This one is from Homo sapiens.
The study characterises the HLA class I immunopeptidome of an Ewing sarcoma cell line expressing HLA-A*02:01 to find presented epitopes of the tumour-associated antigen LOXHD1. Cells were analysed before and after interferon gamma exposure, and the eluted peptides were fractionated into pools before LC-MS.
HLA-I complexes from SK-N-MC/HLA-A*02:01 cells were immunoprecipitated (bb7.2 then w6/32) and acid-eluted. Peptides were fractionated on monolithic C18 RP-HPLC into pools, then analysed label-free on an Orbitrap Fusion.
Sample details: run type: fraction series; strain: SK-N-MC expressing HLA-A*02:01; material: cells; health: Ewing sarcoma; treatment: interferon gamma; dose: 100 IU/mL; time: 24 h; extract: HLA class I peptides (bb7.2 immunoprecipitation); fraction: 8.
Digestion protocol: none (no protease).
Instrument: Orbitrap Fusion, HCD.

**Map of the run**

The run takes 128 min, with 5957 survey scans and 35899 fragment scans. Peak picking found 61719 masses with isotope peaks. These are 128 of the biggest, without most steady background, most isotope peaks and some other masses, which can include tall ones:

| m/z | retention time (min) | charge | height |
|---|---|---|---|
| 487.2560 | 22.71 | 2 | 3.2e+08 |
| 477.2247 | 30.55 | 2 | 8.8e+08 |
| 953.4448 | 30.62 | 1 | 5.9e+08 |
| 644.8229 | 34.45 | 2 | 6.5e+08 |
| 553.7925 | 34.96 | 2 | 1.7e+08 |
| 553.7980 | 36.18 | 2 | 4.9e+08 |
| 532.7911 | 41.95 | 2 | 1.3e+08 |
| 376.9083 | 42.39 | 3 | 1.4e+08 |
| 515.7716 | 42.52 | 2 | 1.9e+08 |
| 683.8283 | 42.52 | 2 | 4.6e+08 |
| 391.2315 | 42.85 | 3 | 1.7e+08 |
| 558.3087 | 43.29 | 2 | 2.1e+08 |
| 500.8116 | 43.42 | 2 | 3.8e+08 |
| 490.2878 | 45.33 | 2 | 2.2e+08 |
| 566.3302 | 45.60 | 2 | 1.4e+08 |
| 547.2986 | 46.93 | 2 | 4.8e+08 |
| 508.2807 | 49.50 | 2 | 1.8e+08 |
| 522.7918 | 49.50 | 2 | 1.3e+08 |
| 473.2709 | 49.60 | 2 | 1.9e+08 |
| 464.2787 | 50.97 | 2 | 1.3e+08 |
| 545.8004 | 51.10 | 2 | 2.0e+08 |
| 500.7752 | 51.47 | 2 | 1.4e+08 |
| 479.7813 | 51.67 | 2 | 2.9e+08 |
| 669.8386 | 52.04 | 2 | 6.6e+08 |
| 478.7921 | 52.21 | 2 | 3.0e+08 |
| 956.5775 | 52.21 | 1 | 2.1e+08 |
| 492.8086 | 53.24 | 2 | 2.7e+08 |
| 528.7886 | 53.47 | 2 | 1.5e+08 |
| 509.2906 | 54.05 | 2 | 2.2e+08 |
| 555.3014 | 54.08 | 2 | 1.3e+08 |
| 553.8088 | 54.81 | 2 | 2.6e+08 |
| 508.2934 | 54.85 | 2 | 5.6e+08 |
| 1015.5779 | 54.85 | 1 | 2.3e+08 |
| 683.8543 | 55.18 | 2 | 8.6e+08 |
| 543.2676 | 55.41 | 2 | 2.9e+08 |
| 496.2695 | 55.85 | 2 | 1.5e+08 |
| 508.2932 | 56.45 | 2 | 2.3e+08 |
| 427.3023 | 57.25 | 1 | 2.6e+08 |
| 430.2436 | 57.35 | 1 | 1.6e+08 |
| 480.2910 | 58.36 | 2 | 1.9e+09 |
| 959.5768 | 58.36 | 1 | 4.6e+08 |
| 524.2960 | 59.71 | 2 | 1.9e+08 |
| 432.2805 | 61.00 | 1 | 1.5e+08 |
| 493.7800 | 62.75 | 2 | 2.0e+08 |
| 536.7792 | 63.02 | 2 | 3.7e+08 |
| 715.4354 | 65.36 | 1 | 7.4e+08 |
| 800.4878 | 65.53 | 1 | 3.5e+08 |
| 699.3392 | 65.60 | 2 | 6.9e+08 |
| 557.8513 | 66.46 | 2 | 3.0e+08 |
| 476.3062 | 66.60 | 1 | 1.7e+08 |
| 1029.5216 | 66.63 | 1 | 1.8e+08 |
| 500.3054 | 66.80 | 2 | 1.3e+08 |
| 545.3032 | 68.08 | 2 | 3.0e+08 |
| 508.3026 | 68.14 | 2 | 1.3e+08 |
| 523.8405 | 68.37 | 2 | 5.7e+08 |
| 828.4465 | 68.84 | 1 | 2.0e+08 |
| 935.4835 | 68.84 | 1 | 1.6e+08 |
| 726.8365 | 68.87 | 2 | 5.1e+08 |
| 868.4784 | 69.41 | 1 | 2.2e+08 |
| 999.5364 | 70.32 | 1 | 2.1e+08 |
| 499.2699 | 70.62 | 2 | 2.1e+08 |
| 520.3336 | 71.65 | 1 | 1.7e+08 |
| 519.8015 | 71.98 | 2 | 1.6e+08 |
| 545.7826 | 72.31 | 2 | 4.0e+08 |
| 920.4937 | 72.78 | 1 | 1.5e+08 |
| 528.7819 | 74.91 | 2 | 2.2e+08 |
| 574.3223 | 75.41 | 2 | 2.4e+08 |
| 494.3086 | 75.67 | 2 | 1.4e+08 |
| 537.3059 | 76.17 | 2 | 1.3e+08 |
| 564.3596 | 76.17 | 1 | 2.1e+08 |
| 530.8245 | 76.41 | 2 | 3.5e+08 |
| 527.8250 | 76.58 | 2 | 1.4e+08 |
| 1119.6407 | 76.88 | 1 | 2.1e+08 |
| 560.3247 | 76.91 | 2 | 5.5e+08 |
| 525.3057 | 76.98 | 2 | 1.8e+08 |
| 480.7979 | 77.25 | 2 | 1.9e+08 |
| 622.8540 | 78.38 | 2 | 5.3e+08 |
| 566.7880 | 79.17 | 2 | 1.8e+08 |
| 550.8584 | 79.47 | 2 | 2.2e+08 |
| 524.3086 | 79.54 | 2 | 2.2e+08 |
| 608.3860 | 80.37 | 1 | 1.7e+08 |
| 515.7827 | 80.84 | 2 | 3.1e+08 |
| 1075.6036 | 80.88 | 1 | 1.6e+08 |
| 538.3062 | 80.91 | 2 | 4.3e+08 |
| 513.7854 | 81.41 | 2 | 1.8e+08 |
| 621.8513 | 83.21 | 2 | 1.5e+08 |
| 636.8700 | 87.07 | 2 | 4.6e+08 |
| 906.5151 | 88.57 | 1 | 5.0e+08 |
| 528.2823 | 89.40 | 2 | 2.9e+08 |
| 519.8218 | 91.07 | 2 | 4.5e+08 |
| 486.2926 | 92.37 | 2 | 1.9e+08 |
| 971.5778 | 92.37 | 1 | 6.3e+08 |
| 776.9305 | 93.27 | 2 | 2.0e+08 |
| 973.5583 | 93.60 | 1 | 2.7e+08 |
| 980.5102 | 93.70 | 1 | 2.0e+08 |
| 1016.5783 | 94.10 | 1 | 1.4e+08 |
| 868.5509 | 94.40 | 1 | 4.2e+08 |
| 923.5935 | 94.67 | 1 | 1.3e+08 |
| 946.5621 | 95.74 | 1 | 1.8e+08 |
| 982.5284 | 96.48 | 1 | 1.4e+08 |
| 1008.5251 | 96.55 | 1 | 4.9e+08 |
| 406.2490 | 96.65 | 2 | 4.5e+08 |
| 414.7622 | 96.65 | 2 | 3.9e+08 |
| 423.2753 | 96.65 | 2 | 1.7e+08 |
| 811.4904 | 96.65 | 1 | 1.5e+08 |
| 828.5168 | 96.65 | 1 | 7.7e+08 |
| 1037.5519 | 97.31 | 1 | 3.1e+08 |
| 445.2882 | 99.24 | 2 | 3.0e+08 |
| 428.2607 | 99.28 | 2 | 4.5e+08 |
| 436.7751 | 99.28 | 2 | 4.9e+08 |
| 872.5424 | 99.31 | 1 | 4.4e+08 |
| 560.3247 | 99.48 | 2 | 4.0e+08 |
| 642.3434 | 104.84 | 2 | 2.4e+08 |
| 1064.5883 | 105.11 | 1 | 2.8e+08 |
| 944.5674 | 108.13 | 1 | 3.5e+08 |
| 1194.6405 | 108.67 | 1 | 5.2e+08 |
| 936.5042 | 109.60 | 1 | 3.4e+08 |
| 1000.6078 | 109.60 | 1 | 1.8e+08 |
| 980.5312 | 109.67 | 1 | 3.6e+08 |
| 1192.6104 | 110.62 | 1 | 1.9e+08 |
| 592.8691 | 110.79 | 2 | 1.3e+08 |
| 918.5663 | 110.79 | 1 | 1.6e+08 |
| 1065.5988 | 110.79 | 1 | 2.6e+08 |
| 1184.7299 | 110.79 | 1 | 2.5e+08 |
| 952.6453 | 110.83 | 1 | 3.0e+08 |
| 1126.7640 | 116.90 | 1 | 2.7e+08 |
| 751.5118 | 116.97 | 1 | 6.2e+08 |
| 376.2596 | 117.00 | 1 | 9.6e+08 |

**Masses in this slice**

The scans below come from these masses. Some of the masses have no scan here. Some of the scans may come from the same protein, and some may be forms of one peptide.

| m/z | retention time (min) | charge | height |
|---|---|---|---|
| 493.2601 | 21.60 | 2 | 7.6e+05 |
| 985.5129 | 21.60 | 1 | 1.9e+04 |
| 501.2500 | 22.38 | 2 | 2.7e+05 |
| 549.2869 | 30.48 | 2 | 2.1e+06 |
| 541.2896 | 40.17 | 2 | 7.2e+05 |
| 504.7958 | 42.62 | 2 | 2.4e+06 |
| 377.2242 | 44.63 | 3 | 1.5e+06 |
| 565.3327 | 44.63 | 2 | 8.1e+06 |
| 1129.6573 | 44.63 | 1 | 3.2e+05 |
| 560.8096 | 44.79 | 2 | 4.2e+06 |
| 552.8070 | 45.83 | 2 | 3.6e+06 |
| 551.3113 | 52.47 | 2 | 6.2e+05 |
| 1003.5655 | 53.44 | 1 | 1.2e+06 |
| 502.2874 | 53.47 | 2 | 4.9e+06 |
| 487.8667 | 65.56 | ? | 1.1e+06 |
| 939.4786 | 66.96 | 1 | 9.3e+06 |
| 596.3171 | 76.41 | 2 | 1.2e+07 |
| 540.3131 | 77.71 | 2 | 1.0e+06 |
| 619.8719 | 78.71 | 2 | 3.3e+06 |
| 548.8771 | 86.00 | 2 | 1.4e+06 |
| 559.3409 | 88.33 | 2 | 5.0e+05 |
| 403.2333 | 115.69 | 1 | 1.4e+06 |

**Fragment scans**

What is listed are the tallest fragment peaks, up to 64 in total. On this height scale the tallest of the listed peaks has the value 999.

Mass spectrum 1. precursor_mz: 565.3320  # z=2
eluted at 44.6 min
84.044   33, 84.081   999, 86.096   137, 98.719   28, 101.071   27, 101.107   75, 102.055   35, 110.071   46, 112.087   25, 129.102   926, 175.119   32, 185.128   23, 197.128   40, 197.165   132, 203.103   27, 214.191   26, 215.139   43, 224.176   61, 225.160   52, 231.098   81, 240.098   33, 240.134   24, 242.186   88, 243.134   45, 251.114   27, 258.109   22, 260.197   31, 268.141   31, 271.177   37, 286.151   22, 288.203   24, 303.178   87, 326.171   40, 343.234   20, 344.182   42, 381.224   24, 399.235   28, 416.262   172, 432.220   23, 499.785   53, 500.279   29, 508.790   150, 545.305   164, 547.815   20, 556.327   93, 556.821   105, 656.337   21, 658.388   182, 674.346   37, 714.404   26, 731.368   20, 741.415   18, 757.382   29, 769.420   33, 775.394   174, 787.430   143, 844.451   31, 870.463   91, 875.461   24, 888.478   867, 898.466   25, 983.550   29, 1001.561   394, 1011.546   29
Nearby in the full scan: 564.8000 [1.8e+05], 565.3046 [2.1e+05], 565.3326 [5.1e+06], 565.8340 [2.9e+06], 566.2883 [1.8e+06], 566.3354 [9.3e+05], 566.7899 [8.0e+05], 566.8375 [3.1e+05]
Identified fragments:
288.203 → y2 +RI
416.262 → y3 +Q
545.305 → y4 +E
658.388 → y5 +L
787.430 → y6 +E
888.478 → y7 +T
1001.561 → y8 +L
242.186 → b2 +KL
343.234 → b3 +T
714.404 → b6 +ELE
499.785 → b8(2+) +QR
271.177 → y2-NH3
399.235 → y3-NH3
769.420 → y6-H2O
870.463 → y7-H2O
983.550 → y8-H2O
224.176 → b2-H2O
225.160 → b2-NH3
101.107 → a1
214.191 → a2
556.327 → precursor-H2O(2+)
556.821 → precursor-NH3(2+)
197.128 → internal-LT-H2O
203.103 → internal-TE-CO
215.139 → internal-LT
231.098 → internal-TE
240.098 → internal-EQ-H2O
243.134 → internal-EL
258.109 → internal-EQ
326.171 → internal-LTE-H2O
344.182 → internal-LTE
84.044 → imm(E-H2O)
84.081 → imm(K-NH3)
86.096 → imm(L/I)
101.071 → imm(Q)
102.055 → imm(E)
112.087 → imm(R-NH3)
Best hit: KLTELEQRI - 0.99
From: Ankyrin repeat domain-containing protein 17 (ANKRD17, O75179)

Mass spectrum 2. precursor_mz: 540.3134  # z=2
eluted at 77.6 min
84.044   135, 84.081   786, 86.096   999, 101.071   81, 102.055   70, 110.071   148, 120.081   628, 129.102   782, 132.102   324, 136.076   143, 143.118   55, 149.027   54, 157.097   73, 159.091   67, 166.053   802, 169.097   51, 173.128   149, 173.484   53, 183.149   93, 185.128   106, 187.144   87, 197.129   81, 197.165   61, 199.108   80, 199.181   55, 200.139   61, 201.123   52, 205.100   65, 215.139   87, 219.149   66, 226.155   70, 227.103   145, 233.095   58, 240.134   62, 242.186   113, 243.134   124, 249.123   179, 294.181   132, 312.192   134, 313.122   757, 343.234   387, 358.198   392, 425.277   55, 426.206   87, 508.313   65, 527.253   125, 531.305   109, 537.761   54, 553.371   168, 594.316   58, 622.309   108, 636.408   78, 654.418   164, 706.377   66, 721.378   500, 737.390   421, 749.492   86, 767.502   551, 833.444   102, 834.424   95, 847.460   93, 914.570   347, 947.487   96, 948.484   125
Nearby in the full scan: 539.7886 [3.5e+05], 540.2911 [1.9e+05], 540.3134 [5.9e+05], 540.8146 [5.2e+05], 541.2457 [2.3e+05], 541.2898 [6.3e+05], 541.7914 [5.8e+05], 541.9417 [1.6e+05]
Identified fragments:
166.053 → y1 +M[+15.9949]
313.122 → y2 +F
426.206 → y3 +I
527.253 → y4 +T
737.390 → y6 +PI
242.186 → b2 +KL
343.234 → b3 +T
553.371 → b5 +PI
654.418 → b6 +T
767.502 → b7 +I
914.570 → b8 +F
102.055 → y1-CH4SO
249.123 → y2-CH4SO
636.408 → b6-H2O
749.492 → b7-H2O
508.313 → precursor-CH4SO(2+)
531.305 → precursor-H2O(2+)
187.144 → internal-LT-CO
197.129 → internal-LT-H2O
199.108 → internal-TP
215.139 → internal-LT
294.181 → internal-LTP-H2O
312.192 → internal-LTP
425.277 → internal-LTPI
84.081 → imm(K-NH3)
86.096 → imm(L/I)
120.081 → imm(F)
Best hit: KLTPITIFM[+15.9949] - 0.99
From: Integrin alpha-V (ITGAV, P06756)

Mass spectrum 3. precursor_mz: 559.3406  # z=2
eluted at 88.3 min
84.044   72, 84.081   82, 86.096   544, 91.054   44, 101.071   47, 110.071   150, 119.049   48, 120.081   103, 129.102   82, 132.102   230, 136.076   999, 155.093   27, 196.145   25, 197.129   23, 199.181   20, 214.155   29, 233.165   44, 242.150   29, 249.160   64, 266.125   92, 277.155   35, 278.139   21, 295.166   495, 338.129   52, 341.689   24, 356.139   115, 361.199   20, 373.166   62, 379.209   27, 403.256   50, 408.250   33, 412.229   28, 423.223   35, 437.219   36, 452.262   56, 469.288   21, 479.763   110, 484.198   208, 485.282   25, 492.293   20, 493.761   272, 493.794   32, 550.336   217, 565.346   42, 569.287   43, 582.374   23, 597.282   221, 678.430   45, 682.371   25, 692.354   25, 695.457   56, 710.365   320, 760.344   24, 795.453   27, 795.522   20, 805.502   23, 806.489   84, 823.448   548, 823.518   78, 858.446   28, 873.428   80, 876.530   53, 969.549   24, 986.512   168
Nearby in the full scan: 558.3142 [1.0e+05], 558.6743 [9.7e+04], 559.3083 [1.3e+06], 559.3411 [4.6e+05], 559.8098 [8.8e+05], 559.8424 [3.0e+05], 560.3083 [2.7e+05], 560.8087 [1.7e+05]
Identified fragments:
132.102 → y1 +L
295.166 → y2 +Y
423.223 → y3 +Q
805.502 → y6 +RIL
876.530 → y7 +A
242.150 → b2 +QL
469.288 → b4 +AR
582.374 → b5 +I
695.457 → b6 +L
823.518 → b7 +Q
493.794 → b8(2+) +Y
277.155 → y2-H2O
452.262 → b4-NH3
565.346 → b5-NH3
678.430 → b6-NH3
806.489 → b7-NH3
969.549 → b8-NH3
485.282 → b8-NH3(2+)
101.071 → a1
214.155 → a2
795.522 → a7
550.336 → precursor-H2O(2+)
84.044 → imm(Q-NH3)
86.096 → imm(L/I)
136.076 → imm(Y)
Best hit: QLARILQYL - 0.99
From: 28S rRNA (uridine-N(3))-methyltransferase (SPOUT1, Q5T280)

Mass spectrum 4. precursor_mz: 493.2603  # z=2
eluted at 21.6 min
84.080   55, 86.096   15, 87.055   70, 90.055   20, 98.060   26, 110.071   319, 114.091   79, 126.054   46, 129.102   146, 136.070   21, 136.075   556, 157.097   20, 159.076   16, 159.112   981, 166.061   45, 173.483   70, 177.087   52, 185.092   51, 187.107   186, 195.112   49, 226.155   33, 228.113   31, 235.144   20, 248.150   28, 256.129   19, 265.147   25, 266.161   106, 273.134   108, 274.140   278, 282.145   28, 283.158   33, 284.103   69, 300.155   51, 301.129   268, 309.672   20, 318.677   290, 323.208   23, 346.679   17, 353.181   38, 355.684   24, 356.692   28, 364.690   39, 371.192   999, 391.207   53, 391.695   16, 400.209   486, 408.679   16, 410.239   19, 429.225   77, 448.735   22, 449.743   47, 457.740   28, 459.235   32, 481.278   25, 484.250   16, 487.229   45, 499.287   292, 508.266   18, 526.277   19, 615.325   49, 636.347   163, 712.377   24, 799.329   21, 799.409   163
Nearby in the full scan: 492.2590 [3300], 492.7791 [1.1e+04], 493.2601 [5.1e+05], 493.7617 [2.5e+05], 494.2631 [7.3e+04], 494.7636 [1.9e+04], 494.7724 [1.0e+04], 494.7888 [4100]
Identified fragments:
90.055 → y1 +A
177.087 → y2 +S
274.140 → y3 +P
371.192 → y4 +P
499.287 → y5 +K
636.347 → y6 +H
318.677 → y6(2+)
799.409 → y7 +Y
400.209 → y7(2+)
449.743 → y8(2+) +V
187.107 → b2 +SV
487.229 → b4 +YH
615.325 → b5 +K
712.377 → b6 +P
356.692 → b6(2+)
448.735 → b8(2+) +PS
159.076 → y2-H2O
256.129 → y3-H2O
353.181 → y4-H2O
481.278 → y5-H2O
309.672 → y6-H2O(2+)
391.207 → y7-H2O(2+)
391.695 → y7-NH3(2+)
159.112 → a2
459.235 → a4
484.250 → precursor-H2O(2+)
157.097 → internal-PS-CO
185.092 → internal-PS
195.112 → internal-PP
226.155 → internal-KP
266.161 → internal-HK
273.134 → internal-YH-CO
282.145 → internal-PPS
301.129 → internal-YH
323.208 → internal-KPP
410.239 → internal-KPPS
429.225 → internal-YHK
526.277 → internal-YHKP
84.080 → imm(K-NH3)
110.071 → imm(H)
136.075 → imm(Y)
Best hit: SVYHKPPSA - 0.99
From: AP-1 complex subunit beta-1 (AP1B1, Q10567)

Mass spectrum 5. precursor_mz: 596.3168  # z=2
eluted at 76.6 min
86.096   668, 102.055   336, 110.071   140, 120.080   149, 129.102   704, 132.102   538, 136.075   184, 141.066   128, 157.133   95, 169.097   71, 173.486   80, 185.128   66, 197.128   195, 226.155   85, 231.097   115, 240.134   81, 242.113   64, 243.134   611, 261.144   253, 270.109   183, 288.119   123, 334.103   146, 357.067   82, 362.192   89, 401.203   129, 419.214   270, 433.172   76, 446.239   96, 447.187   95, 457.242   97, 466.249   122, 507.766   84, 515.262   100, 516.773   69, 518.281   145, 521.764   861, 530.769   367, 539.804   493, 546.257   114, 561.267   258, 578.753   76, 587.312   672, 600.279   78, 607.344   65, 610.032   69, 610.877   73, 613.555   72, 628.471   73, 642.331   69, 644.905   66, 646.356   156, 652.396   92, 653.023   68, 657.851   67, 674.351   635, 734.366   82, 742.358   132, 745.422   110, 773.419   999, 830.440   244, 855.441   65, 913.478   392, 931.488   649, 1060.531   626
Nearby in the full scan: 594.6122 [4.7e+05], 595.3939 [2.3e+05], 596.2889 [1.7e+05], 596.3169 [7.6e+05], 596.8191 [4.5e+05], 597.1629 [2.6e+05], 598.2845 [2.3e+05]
Identified fragments: nothing assigned
Best hit: unassigned

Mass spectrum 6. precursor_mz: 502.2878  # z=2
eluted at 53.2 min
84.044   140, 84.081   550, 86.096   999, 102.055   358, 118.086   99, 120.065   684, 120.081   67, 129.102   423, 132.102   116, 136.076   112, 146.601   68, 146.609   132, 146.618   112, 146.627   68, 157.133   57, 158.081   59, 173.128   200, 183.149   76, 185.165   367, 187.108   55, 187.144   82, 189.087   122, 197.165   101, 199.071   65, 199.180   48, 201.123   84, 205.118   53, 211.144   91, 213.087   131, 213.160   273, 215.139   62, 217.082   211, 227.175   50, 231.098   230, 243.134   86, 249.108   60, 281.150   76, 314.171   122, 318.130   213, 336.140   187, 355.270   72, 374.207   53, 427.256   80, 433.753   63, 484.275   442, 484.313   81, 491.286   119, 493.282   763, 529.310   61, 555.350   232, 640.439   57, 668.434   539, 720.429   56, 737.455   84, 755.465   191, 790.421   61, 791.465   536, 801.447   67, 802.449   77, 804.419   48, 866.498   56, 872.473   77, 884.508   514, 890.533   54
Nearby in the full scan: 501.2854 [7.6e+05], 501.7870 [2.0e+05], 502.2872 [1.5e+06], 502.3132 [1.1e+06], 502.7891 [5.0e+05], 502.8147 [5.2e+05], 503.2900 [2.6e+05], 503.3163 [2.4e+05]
Identified fragments:
120.065 → y1 +T
249.108 → y2 +E
336.140 → y3 +S
355.270 → b3 +KLL
484.313 → b4 +E
555.350 → b5 +A
668.434 → b6 +I
755.465 → b7 +S
884.508 → b8 +E
102.055 → y1-H2O
231.098 → y2-H2O
318.130 → y3-H2O
737.455 → b7-H2O
866.498 → b8-H2O
433.753 → b8-H2O(2+)
640.439 → a6
493.282 → precursor-H2O(2+)
173.128 → internal-IS-CO
189.087 → internal-SE-CO
199.071 → internal-SE-H2O
199.180 → internal-LL-CO
201.123 → internal-IS
215.139 → internal-LE-CO
217.082 → internal-SE
227.175 → internal-LL
243.134 → internal-LE
314.171 → internal-LEA
427.256 → internal-LLEA
84.044 → imm(E-H2O)
84.081 → imm(K-NH3)
86.096 → imm(L/I)
Best hit: KLLEAISET - 0.99
From: A-kinase anchor protein 9 (AKAP9, Q99996)

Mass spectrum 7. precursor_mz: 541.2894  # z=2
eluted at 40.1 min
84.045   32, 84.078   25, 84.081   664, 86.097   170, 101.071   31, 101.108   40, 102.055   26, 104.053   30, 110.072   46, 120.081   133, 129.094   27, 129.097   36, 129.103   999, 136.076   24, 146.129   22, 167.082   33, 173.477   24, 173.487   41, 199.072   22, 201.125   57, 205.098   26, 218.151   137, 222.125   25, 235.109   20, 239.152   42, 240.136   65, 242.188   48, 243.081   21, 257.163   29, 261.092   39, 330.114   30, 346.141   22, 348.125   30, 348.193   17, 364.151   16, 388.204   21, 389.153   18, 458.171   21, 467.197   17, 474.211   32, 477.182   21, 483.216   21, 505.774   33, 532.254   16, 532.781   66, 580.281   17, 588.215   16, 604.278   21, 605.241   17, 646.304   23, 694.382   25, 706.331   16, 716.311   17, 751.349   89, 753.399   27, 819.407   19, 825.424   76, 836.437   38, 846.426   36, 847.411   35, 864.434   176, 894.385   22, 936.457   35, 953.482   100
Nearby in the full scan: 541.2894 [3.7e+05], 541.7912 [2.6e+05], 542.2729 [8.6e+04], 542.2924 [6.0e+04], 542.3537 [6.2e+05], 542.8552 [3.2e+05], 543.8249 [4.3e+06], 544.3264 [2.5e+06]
Identified fragments:
218.151 → y2 +KA
694.382 → y6
825.424 → y7 +M
953.482 → y8 +Q
257.163 → b2 +KQ
388.204 → b3 +M
604.278 → b5 +ES
751.349 → b6 +F
864.434 → b7 +L
201.125 → y2-NH3
936.457 → y8-NH3
239.152 → b2-H2O
240.136 → b2-NH3
846.426 → b7-H2O
847.411 → b7-NH3
101.108 → a1
836.437 → a7
532.781 → precursor-NH3(2+)
330.114 → internal-MES-H2O
346.141 → internal-ESF-H2O
348.125 → internal-MES
348.193 → internal-SFL
364.151 → internal-ESF
389.153 → internal-QME
84.045 → imm(E-H2O)
84.081 → imm(K-NH3)
86.097 → imm(L/I)
101.071 → imm(Q)
102.055 → imm(E)
104.053 → imm(M)
120.081 → imm(F)
Best hit: KQMESFLKA - 0.99
From: Kinesin-like protein KIF22 (KIF22, Q14807)

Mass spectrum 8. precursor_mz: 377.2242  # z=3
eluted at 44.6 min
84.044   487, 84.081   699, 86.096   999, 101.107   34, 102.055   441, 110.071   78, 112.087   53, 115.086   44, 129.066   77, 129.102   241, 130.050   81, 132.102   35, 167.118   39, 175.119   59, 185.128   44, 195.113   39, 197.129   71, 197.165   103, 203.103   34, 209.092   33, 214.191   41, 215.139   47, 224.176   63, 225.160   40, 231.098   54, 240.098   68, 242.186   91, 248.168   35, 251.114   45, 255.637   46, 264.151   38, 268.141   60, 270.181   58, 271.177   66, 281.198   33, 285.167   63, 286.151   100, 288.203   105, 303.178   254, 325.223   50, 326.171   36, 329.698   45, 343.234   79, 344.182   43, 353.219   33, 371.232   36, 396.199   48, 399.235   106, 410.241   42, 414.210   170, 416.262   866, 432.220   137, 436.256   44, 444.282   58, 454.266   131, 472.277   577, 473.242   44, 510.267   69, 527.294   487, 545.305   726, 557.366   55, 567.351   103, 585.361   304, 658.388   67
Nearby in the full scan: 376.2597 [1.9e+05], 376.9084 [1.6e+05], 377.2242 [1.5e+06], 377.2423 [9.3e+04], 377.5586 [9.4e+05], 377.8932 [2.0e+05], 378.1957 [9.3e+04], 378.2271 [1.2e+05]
Same neutral mass as scan 1, in a different charge state and at about the same time. Recurring here: that scan's b2, b3, y2, y3, y4 and y5.
Identified fragments:
132.102 → y1 +I
288.203 → y2 +R
416.262 → y3 +Q
545.305 → y4 +E
658.388 → y5 +L
329.698 → y5(2+)
242.186 → b2 +KL
343.234 → b3 +T
472.277 → b4 +E
585.361 → b5 +L
271.177 → y2-NH3
399.235 → y3-NH3
527.294 → y4-H2O
264.151 → y4-H2O(2+)
224.176 → b2-H2O
225.160 → b2-NH3
325.223 → b3-H2O
454.266 → b4-H2O
567.351 → b5-H2O
101.107 → a1
214.191 → a2
444.282 → a4
557.366 → a5
197.129 → internal-LT-H2O
203.103 → internal-TE-CO
215.139 → internal-LT
231.098 → internal-TE
285.167 → internal-QR
326.171 → internal-LTE-H2O
344.182 → internal-LTE
396.199 → internal-EQR-H2O
414.210 → internal-EQR
84.044 → imm(E-H2O)
84.081 → imm(K-NH3)
86.096 → imm(L/I)
102.055 → imm(E)
112.087 → imm(R-NH3)
Best hit: KLTELEQRI - 0.99
From: Ankyrin repeat domain-containing protein 17 (ANKRD17, O75179)

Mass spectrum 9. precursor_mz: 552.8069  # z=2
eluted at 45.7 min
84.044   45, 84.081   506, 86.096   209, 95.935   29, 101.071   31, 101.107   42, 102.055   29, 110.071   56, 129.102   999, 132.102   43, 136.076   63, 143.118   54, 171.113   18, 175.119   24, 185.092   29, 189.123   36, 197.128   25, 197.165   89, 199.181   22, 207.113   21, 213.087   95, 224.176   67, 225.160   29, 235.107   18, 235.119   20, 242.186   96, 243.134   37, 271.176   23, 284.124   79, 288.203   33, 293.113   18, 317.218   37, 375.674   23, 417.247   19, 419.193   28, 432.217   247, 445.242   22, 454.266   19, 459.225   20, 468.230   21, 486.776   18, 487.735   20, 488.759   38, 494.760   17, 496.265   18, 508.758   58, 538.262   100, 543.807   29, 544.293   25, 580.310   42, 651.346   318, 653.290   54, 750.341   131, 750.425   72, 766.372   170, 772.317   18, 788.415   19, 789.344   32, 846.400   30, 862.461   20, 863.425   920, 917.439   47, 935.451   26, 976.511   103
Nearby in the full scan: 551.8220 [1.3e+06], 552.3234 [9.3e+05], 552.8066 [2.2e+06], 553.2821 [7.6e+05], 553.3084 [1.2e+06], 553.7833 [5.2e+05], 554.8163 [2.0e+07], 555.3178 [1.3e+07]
Identified fragments:
132.102 → y1 +L
288.203 → y2 +R
417.247 → y3 +E
580.310 → y4 +Y
651.346 → y5 +A
766.372 → y6 +D
863.425 → y7 +P
432.217 → y7(2+)
976.511 → y8 +L
488.759 → y8(2+)
242.186 → b2 +KL
454.266 → b4 +PD
271.176 → y2-NH3
846.400 → y7-NH3
224.176 → b2-H2O
225.160 → b2-NH3
101.107 → a1
544.293 → precursor-NH3(2+)
185.092 → internal-PD-CO
207.113 → internal-AY-CO
213.087 → internal-PD
235.107 → internal-AY
284.124 → internal-PDA
293.113 → internal-YE
84.044 → imm(E-H2O)
84.081 → imm(K-NH3)
86.096 → imm(L/I)
102.055 → imm(E)
136.076 → imm(Y)
Best hit: KLPDAYERL - 0.99
From: Glucose-6-phosphate 1-dehydrogenase (G6PD, P11413)
Likely interfering peptide: GLM[+15.9949]DNEIKVA (2+), giving b2 171.113, y2 189.123, y3 317.218, y7 788.415, b7 789.344, b8 917.439, y8 935.451

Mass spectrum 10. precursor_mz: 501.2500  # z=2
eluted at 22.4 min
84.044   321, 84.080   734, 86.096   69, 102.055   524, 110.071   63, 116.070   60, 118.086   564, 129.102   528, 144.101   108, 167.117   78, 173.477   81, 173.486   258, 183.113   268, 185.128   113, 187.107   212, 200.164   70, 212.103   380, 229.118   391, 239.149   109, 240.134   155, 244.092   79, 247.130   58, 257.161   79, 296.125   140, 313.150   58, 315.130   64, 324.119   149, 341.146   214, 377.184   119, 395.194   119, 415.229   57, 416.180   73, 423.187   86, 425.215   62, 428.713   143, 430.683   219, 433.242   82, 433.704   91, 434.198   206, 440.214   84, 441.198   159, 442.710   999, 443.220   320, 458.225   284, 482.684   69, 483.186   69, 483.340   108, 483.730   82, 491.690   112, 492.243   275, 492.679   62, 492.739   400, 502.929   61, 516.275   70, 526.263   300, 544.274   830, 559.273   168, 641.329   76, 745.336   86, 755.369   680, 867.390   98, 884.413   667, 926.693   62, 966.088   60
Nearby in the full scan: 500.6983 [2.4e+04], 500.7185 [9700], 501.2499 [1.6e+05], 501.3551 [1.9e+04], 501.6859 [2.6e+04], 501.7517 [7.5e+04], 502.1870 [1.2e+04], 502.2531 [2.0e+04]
Identified fragments:
118.086 → y1 +V
247.130 → y2 +E
458.225 → y4 +PN
559.273 → y5 +T
745.336 → y7 +GE
257.161 → b2 +KQ
544.274 → b5 +GET
641.329 → b6 +P
755.369 → b7 +N
884.413 → b8 +E
442.710 → b8(2+)
229.118 → y2-H2O
440.214 → y4-H2O
441.198 → y4-NH3
239.149 → b2-H2O
240.134 → b2-NH3
425.215 → b4-H2O
526.263 → b5-H2O
867.390 → b8-NH3
433.704 → b8-H2O(2+)
434.198 → b8-NH3(2+)
516.275 → a5
492.243 → precursor-H2O(2+)
492.739 → precursor-NH3(2+)
212.103 → internal-PN
244.092 → internal-NE
313.150 → internal-TPN
315.130 → internal-QGE
341.146 → internal-PNE
416.180 → internal-QGET
84.044 → imm(E-H2O)
84.080 → imm(K-NH3)
102.055 → imm(E)
Best hit: KQGETPNEV - 0.99
From: LON peptidase N-terminal domain and RING finger protein 1 (LONRF1, Q17RB8)

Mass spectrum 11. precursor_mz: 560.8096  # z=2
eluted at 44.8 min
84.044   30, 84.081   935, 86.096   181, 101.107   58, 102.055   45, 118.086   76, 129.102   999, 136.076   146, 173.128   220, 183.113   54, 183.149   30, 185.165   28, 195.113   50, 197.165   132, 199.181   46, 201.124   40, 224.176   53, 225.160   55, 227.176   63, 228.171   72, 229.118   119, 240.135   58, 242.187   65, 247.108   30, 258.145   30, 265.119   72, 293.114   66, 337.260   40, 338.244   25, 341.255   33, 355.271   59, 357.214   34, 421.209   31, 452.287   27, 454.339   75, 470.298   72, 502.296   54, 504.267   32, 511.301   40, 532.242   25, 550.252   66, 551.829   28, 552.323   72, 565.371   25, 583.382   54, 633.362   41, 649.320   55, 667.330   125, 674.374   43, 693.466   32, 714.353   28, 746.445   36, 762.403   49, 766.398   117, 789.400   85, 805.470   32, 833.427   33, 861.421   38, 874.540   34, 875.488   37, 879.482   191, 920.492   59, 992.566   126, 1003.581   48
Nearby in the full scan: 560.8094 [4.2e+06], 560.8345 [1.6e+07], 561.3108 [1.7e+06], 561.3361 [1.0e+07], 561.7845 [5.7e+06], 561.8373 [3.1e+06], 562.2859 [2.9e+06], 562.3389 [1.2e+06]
Identified fragments:
805.470 → y6
920.492 → y7 +D
201.124 → b2 +SI
714.353 → b6
861.421 → b7 +F
183.113 → b2-H2O
173.128 → a2
833.427 → a7
84.044 → imm(Q-NH3)
84.081 → imm(K-NH3)
86.096 → imm(L/I)
101.107 → imm(K)
Best hit: SIDQRNFKL - 0.55; or something else - 0.45
From: Protein archease (ZBTB8OS, Q8IWT0), if the peptide is right
Likely interfering peptide: KLIVKEYEV (2+), giving y1 118.086, b2 242.187, b3 355.271, b4 454.339, y5 667.330, y6 766.398, b7 874.540, y7 879.482, y8 992.566, b8 1003.581

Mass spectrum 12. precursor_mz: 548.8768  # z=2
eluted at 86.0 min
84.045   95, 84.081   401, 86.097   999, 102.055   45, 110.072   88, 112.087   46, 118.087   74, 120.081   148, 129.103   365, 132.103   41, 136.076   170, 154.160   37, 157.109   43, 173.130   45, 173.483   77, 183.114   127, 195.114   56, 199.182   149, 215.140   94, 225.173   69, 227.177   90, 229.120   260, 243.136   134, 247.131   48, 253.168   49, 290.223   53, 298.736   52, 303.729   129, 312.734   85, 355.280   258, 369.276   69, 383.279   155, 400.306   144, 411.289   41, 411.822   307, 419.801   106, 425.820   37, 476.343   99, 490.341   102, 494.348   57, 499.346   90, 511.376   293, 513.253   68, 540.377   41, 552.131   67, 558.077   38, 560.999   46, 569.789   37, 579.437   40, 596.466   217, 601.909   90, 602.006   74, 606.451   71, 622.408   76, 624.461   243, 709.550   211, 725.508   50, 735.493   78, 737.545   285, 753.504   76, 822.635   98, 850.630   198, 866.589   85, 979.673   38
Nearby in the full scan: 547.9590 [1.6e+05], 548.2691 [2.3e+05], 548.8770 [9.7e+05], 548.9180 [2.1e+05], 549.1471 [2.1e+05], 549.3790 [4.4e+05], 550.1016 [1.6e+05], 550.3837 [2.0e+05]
Identified fragments:
118.087 → y1 +V
247.131 → y2 +E
383.279 → b3 +RLL
511.376 → b4 +K
624.461 → b5 +I
312.734 → b5(2+)
737.545 → b6 +L
369.276 → b6(2+)
850.630 → b7 +L
425.820 → b7(2+)
979.673 → b8 +E
490.341 → b8(2+)
229.120 → y2-H2O
253.168 → b2-NH3
494.348 → b4-NH3
606.451 → b5-H2O
303.729 → b5-H2O(2+)
596.466 → a5
709.550 → a6
822.635 → a7
199.182 → internal-LL-CO
215.140 → internal-LE-CO
227.177 → internal-LL
243.136 → internal-LE
84.045 → imm(E-H2O)
84.081 → imm(K-NH3)
86.097 → imm(L/I)
102.055 → imm(E)
112.087 → imm(R-NH3)
Best hit: RLLKILLEV - 0.99
From: A-kinase anchor protein 9 (AKAP9, Q99996)

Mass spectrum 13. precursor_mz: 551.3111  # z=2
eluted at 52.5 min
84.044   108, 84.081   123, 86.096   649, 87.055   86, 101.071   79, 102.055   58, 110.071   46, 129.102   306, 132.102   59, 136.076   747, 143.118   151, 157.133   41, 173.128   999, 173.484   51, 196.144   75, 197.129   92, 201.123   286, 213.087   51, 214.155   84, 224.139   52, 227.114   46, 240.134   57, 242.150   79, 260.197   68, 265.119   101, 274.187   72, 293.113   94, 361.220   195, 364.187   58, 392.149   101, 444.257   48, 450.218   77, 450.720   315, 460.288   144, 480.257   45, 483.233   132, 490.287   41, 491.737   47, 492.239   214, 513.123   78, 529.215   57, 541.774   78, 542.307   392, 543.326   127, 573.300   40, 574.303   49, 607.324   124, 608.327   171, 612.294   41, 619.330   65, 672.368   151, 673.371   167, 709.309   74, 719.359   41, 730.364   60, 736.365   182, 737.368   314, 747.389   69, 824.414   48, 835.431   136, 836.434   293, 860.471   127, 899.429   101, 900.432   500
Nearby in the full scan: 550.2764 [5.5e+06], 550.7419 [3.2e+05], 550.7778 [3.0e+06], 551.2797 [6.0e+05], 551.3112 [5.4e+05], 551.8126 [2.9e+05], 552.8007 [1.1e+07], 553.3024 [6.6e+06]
Identified fragments:
132.102 → y1 +L
260.197 → y2 +K
490.287 → y4 +TE
619.330 → y5 +E
747.389 → y6 +Q
860.471 → y7 +L
242.150 → b2 +QL
730.364 → y6-NH3
224.139 → b2-H2O
824.414 → b7-H2O
101.071 → a1
214.155 → a2
542.307 → precursor-H2O(2+)
84.044 → imm(E-H2O)
84.081 → imm(K-NH3)
86.096 → imm(L/I)
102.055 → imm(E)
Best hit: QLLQETEKL - 0.99
From: A-kinase anchor protein 9 (AKAP9, Q99996)
Likely interfering peptide: SLYEM[+15.9949]VSRV (2+), giving b2 201.123, y2 274.187, y3 361.220, b3 364.187, y4 460.288, y5 607.324, y6 736.365, y7 899.429

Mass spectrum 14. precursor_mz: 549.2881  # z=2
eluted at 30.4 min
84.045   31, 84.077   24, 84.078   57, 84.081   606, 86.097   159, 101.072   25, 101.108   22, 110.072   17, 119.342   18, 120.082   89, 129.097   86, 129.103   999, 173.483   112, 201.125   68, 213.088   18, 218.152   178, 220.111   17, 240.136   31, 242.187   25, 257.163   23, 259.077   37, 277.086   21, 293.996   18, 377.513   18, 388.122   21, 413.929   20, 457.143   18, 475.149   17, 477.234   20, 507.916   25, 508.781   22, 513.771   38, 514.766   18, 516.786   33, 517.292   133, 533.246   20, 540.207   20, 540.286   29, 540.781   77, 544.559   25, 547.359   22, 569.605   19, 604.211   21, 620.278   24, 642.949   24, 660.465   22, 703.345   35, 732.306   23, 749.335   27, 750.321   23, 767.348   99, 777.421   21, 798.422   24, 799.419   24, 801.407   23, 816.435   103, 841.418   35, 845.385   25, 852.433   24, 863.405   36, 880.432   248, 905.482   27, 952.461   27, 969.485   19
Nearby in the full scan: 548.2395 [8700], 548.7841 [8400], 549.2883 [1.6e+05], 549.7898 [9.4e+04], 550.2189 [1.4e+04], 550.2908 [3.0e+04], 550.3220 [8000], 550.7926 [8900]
Relative to scan 7, the neutral mass is about 16.00 Da heavier. Shared peaks include that scan's b2 and y2. Shifted by that mass: that scan's b5 to 620.278, b6 to 767.348, b7 to 880.432, y7 to 841.418, y8 to 969.485.
Identified fragments:
218.152 → y2 +KA
841.418 → y7
969.485 → y8 +Q
257.163 → b2 +KQ
533.246 → b4 +M[+15.9949]E
620.278 → b5 +S
767.348 → b6 +F
880.432 → b7 +L
201.125 → y2-NH3
777.421 → y7-CH4SO
905.482 → y8-CH4SO
952.461 → y8-NH3
240.136 → b2-NH3
703.345 → b6-CH4SO
749.335 → b6-H2O
750.321 → b6-NH3
816.435 → b7-CH4SO
863.405 → b7-NH3
101.108 → a1
852.433 → a7
517.292 → precursor-CH4SO(2+)
540.286 → precursor-H2O(2+)
540.781 → precursor-NH3(2+)
84.045 → imm(E-H2O)
84.081 → imm(K-NH3)
86.097 → imm(L/I)
101.072 → imm(Q)
120.082 → imm(F)
Best hit: KQM[+15.9949]ESFLKA - 0.99
From: Kinesin-like protein KIF22 (KIF22, Q14807)

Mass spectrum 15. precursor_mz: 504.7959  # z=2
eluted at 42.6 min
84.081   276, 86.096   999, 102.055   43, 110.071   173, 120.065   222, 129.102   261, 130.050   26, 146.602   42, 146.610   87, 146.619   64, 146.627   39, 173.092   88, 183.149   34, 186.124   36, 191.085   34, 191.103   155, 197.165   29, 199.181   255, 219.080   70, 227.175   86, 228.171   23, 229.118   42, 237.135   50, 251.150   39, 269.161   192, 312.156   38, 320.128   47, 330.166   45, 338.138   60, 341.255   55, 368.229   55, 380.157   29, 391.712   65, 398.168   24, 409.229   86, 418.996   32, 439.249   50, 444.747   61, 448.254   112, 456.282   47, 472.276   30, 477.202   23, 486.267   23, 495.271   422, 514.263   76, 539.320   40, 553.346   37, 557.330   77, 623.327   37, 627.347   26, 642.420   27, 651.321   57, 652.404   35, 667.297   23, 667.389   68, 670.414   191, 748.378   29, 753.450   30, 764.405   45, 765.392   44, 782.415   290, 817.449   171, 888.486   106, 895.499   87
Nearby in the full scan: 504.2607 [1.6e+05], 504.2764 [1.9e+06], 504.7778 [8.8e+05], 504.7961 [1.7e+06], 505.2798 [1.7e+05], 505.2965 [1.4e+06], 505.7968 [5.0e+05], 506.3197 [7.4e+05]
Identified fragments:
269.161 → y2 +HL
368.229 → y3 +V
553.346 → y5 +GK
667.389 → y6 +N
782.415 → y7 +D
391.712 → y7(2+)
895.499 → y8 +L
448.254 → y8(2+)
227.175 → b2 +IL
439.249 → b8(2+)
251.150 → y2-H2O
764.405 → y7-H2O
765.392 → y7-NH3
199.181 → a2
186.124 → internal-GK
229.118 → internal-LD
237.135 → internal-VH
84.081 → imm(K-NH3)
86.096 → imm(L/I)
110.071 → imm(H)
Best hit: ILDNGKVHL - 0.99
From: BEN domain-containing protein 5 (BEND5, Q7L4P6)
Likely interfering peptide: KVLDTIM[+15.9949]AT (2+), giving y1 120.065, y2 191.103, b2 228.171, y3 338.138, b3 341.255, b4 456.282, b5 557.330, y6 667.297, b6 670.414, b7 817.449, b8 888.486

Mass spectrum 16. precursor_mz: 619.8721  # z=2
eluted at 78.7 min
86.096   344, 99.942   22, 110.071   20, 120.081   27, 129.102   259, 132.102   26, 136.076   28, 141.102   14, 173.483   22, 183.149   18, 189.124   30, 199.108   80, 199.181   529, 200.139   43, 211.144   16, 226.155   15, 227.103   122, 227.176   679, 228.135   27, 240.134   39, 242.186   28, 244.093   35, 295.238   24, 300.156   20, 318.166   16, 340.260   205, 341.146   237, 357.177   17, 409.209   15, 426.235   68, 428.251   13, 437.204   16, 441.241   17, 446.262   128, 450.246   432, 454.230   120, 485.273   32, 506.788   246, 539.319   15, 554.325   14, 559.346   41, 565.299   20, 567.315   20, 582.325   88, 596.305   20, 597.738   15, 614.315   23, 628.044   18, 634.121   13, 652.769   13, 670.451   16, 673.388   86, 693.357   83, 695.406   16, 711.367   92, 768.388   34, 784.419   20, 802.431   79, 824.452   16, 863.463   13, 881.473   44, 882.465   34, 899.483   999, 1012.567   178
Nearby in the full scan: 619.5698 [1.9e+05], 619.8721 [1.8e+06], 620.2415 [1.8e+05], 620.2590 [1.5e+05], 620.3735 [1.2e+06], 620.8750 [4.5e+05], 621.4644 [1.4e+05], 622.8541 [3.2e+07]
Identified fragments:
132.102 → y1 +L
189.124 → y2 +G
318.166 → y3 +E
446.262 → y4 +K
559.346 → y5 +L
673.388 → y6 +N
802.431 → y7 +E
899.483 → y8 +P
450.246 → y8(2+)
1012.567 → y9 +L
506.788 → y9(2+)
227.176 → b2 +LL
340.260 → b3 +L
554.325 → b10(2+)
300.156 → y3-H2O
428.251 → y4-H2O
784.419 → y7-H2O
881.473 → y8-H2O
882.465 → y8-NH3
441.241 → y8-H2O(2+)
199.181 → a2
183.149 → internal-LP-CO
199.108 → internal-PE-CO
200.139 → internal-NL-CO
211.144 → internal-LP
227.103 → internal-PE
228.135 → internal-NL
242.186 → internal-LK
244.093 → internal-EN
341.146 → internal-PEN
357.177 → internal-ENL
454.230 → internal-LPEN
485.273 → internal-ENLK
582.325 → internal-PENLK
711.367 → internal-PENLKE
86.096 → imm(L/I)
Best hit: LLLPENLKEGL - 0.99
From: LON peptidase N-terminal domain and RING finger protein 1 (LONRF1, Q17RB8)

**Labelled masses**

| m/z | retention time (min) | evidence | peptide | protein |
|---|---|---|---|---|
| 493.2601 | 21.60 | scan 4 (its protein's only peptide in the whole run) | SVYHKPPSA | AP1B1 (rests on one peptide) |
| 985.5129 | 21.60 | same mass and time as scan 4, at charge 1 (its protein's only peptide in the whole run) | SVYHKPPSA | AP1B1 (rests on one peptide) |
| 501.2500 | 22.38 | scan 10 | KQGETPNEV | LONRF1 |
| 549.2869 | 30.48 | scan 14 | KQM[+15.9949]ESFLKA | KIF22 |
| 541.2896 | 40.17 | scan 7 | KQMESFLKA | KIF22 |
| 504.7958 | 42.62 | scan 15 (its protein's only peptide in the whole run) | ILDNGKVHL | BEND5 (rests on one peptide) |
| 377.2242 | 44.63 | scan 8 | KLTELEQRI | ANKRD17 |
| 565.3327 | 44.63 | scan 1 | KLTELEQRI | ANKRD17 |
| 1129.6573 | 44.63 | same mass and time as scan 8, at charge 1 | KLTELEQRI | ANKRD17 |
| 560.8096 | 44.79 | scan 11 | SIDQRNFKL (uncertain) | ZBTB8OS, if the peptide is right |
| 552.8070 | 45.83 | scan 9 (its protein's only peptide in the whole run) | KLPDAYERL | G6PD (rests on one peptide) |
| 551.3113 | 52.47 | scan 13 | QLLQETEKL | AKAP9 |
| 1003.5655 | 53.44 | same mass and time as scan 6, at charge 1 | KLLEAISET | AKAP9 |
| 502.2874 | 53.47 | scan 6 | KLLEAISET | AKAP9 |
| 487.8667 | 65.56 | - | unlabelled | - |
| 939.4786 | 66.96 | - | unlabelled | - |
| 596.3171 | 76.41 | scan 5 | unlabelled | - |
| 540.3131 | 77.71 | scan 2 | KLTPITIFM[+15.9949] | ITGAV |
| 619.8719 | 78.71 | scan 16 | LLLPENLKEGL | LONRF1 |
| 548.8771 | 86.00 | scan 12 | RLLKILLEV | AKAP9 |
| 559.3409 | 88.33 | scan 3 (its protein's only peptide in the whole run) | QLARILQYL | SPOUT1 (rests on one peptide) |
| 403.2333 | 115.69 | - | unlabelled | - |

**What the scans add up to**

- Scans 6, 12 and 13: 3 peptides of A-kinase anchor protein 9 (AKAP9, Q99996). These scans cover residues 1730-1738, 1856-1864 and 1993-2001 of its 3907 residues.
- Scans 10 and 16: 2 peptides of LON peptidase N-terminal domain and RING finger protein 1 (LONRF1, Q17RB8). These scans cover residues 326-336 and 449-457 of its 773 residues.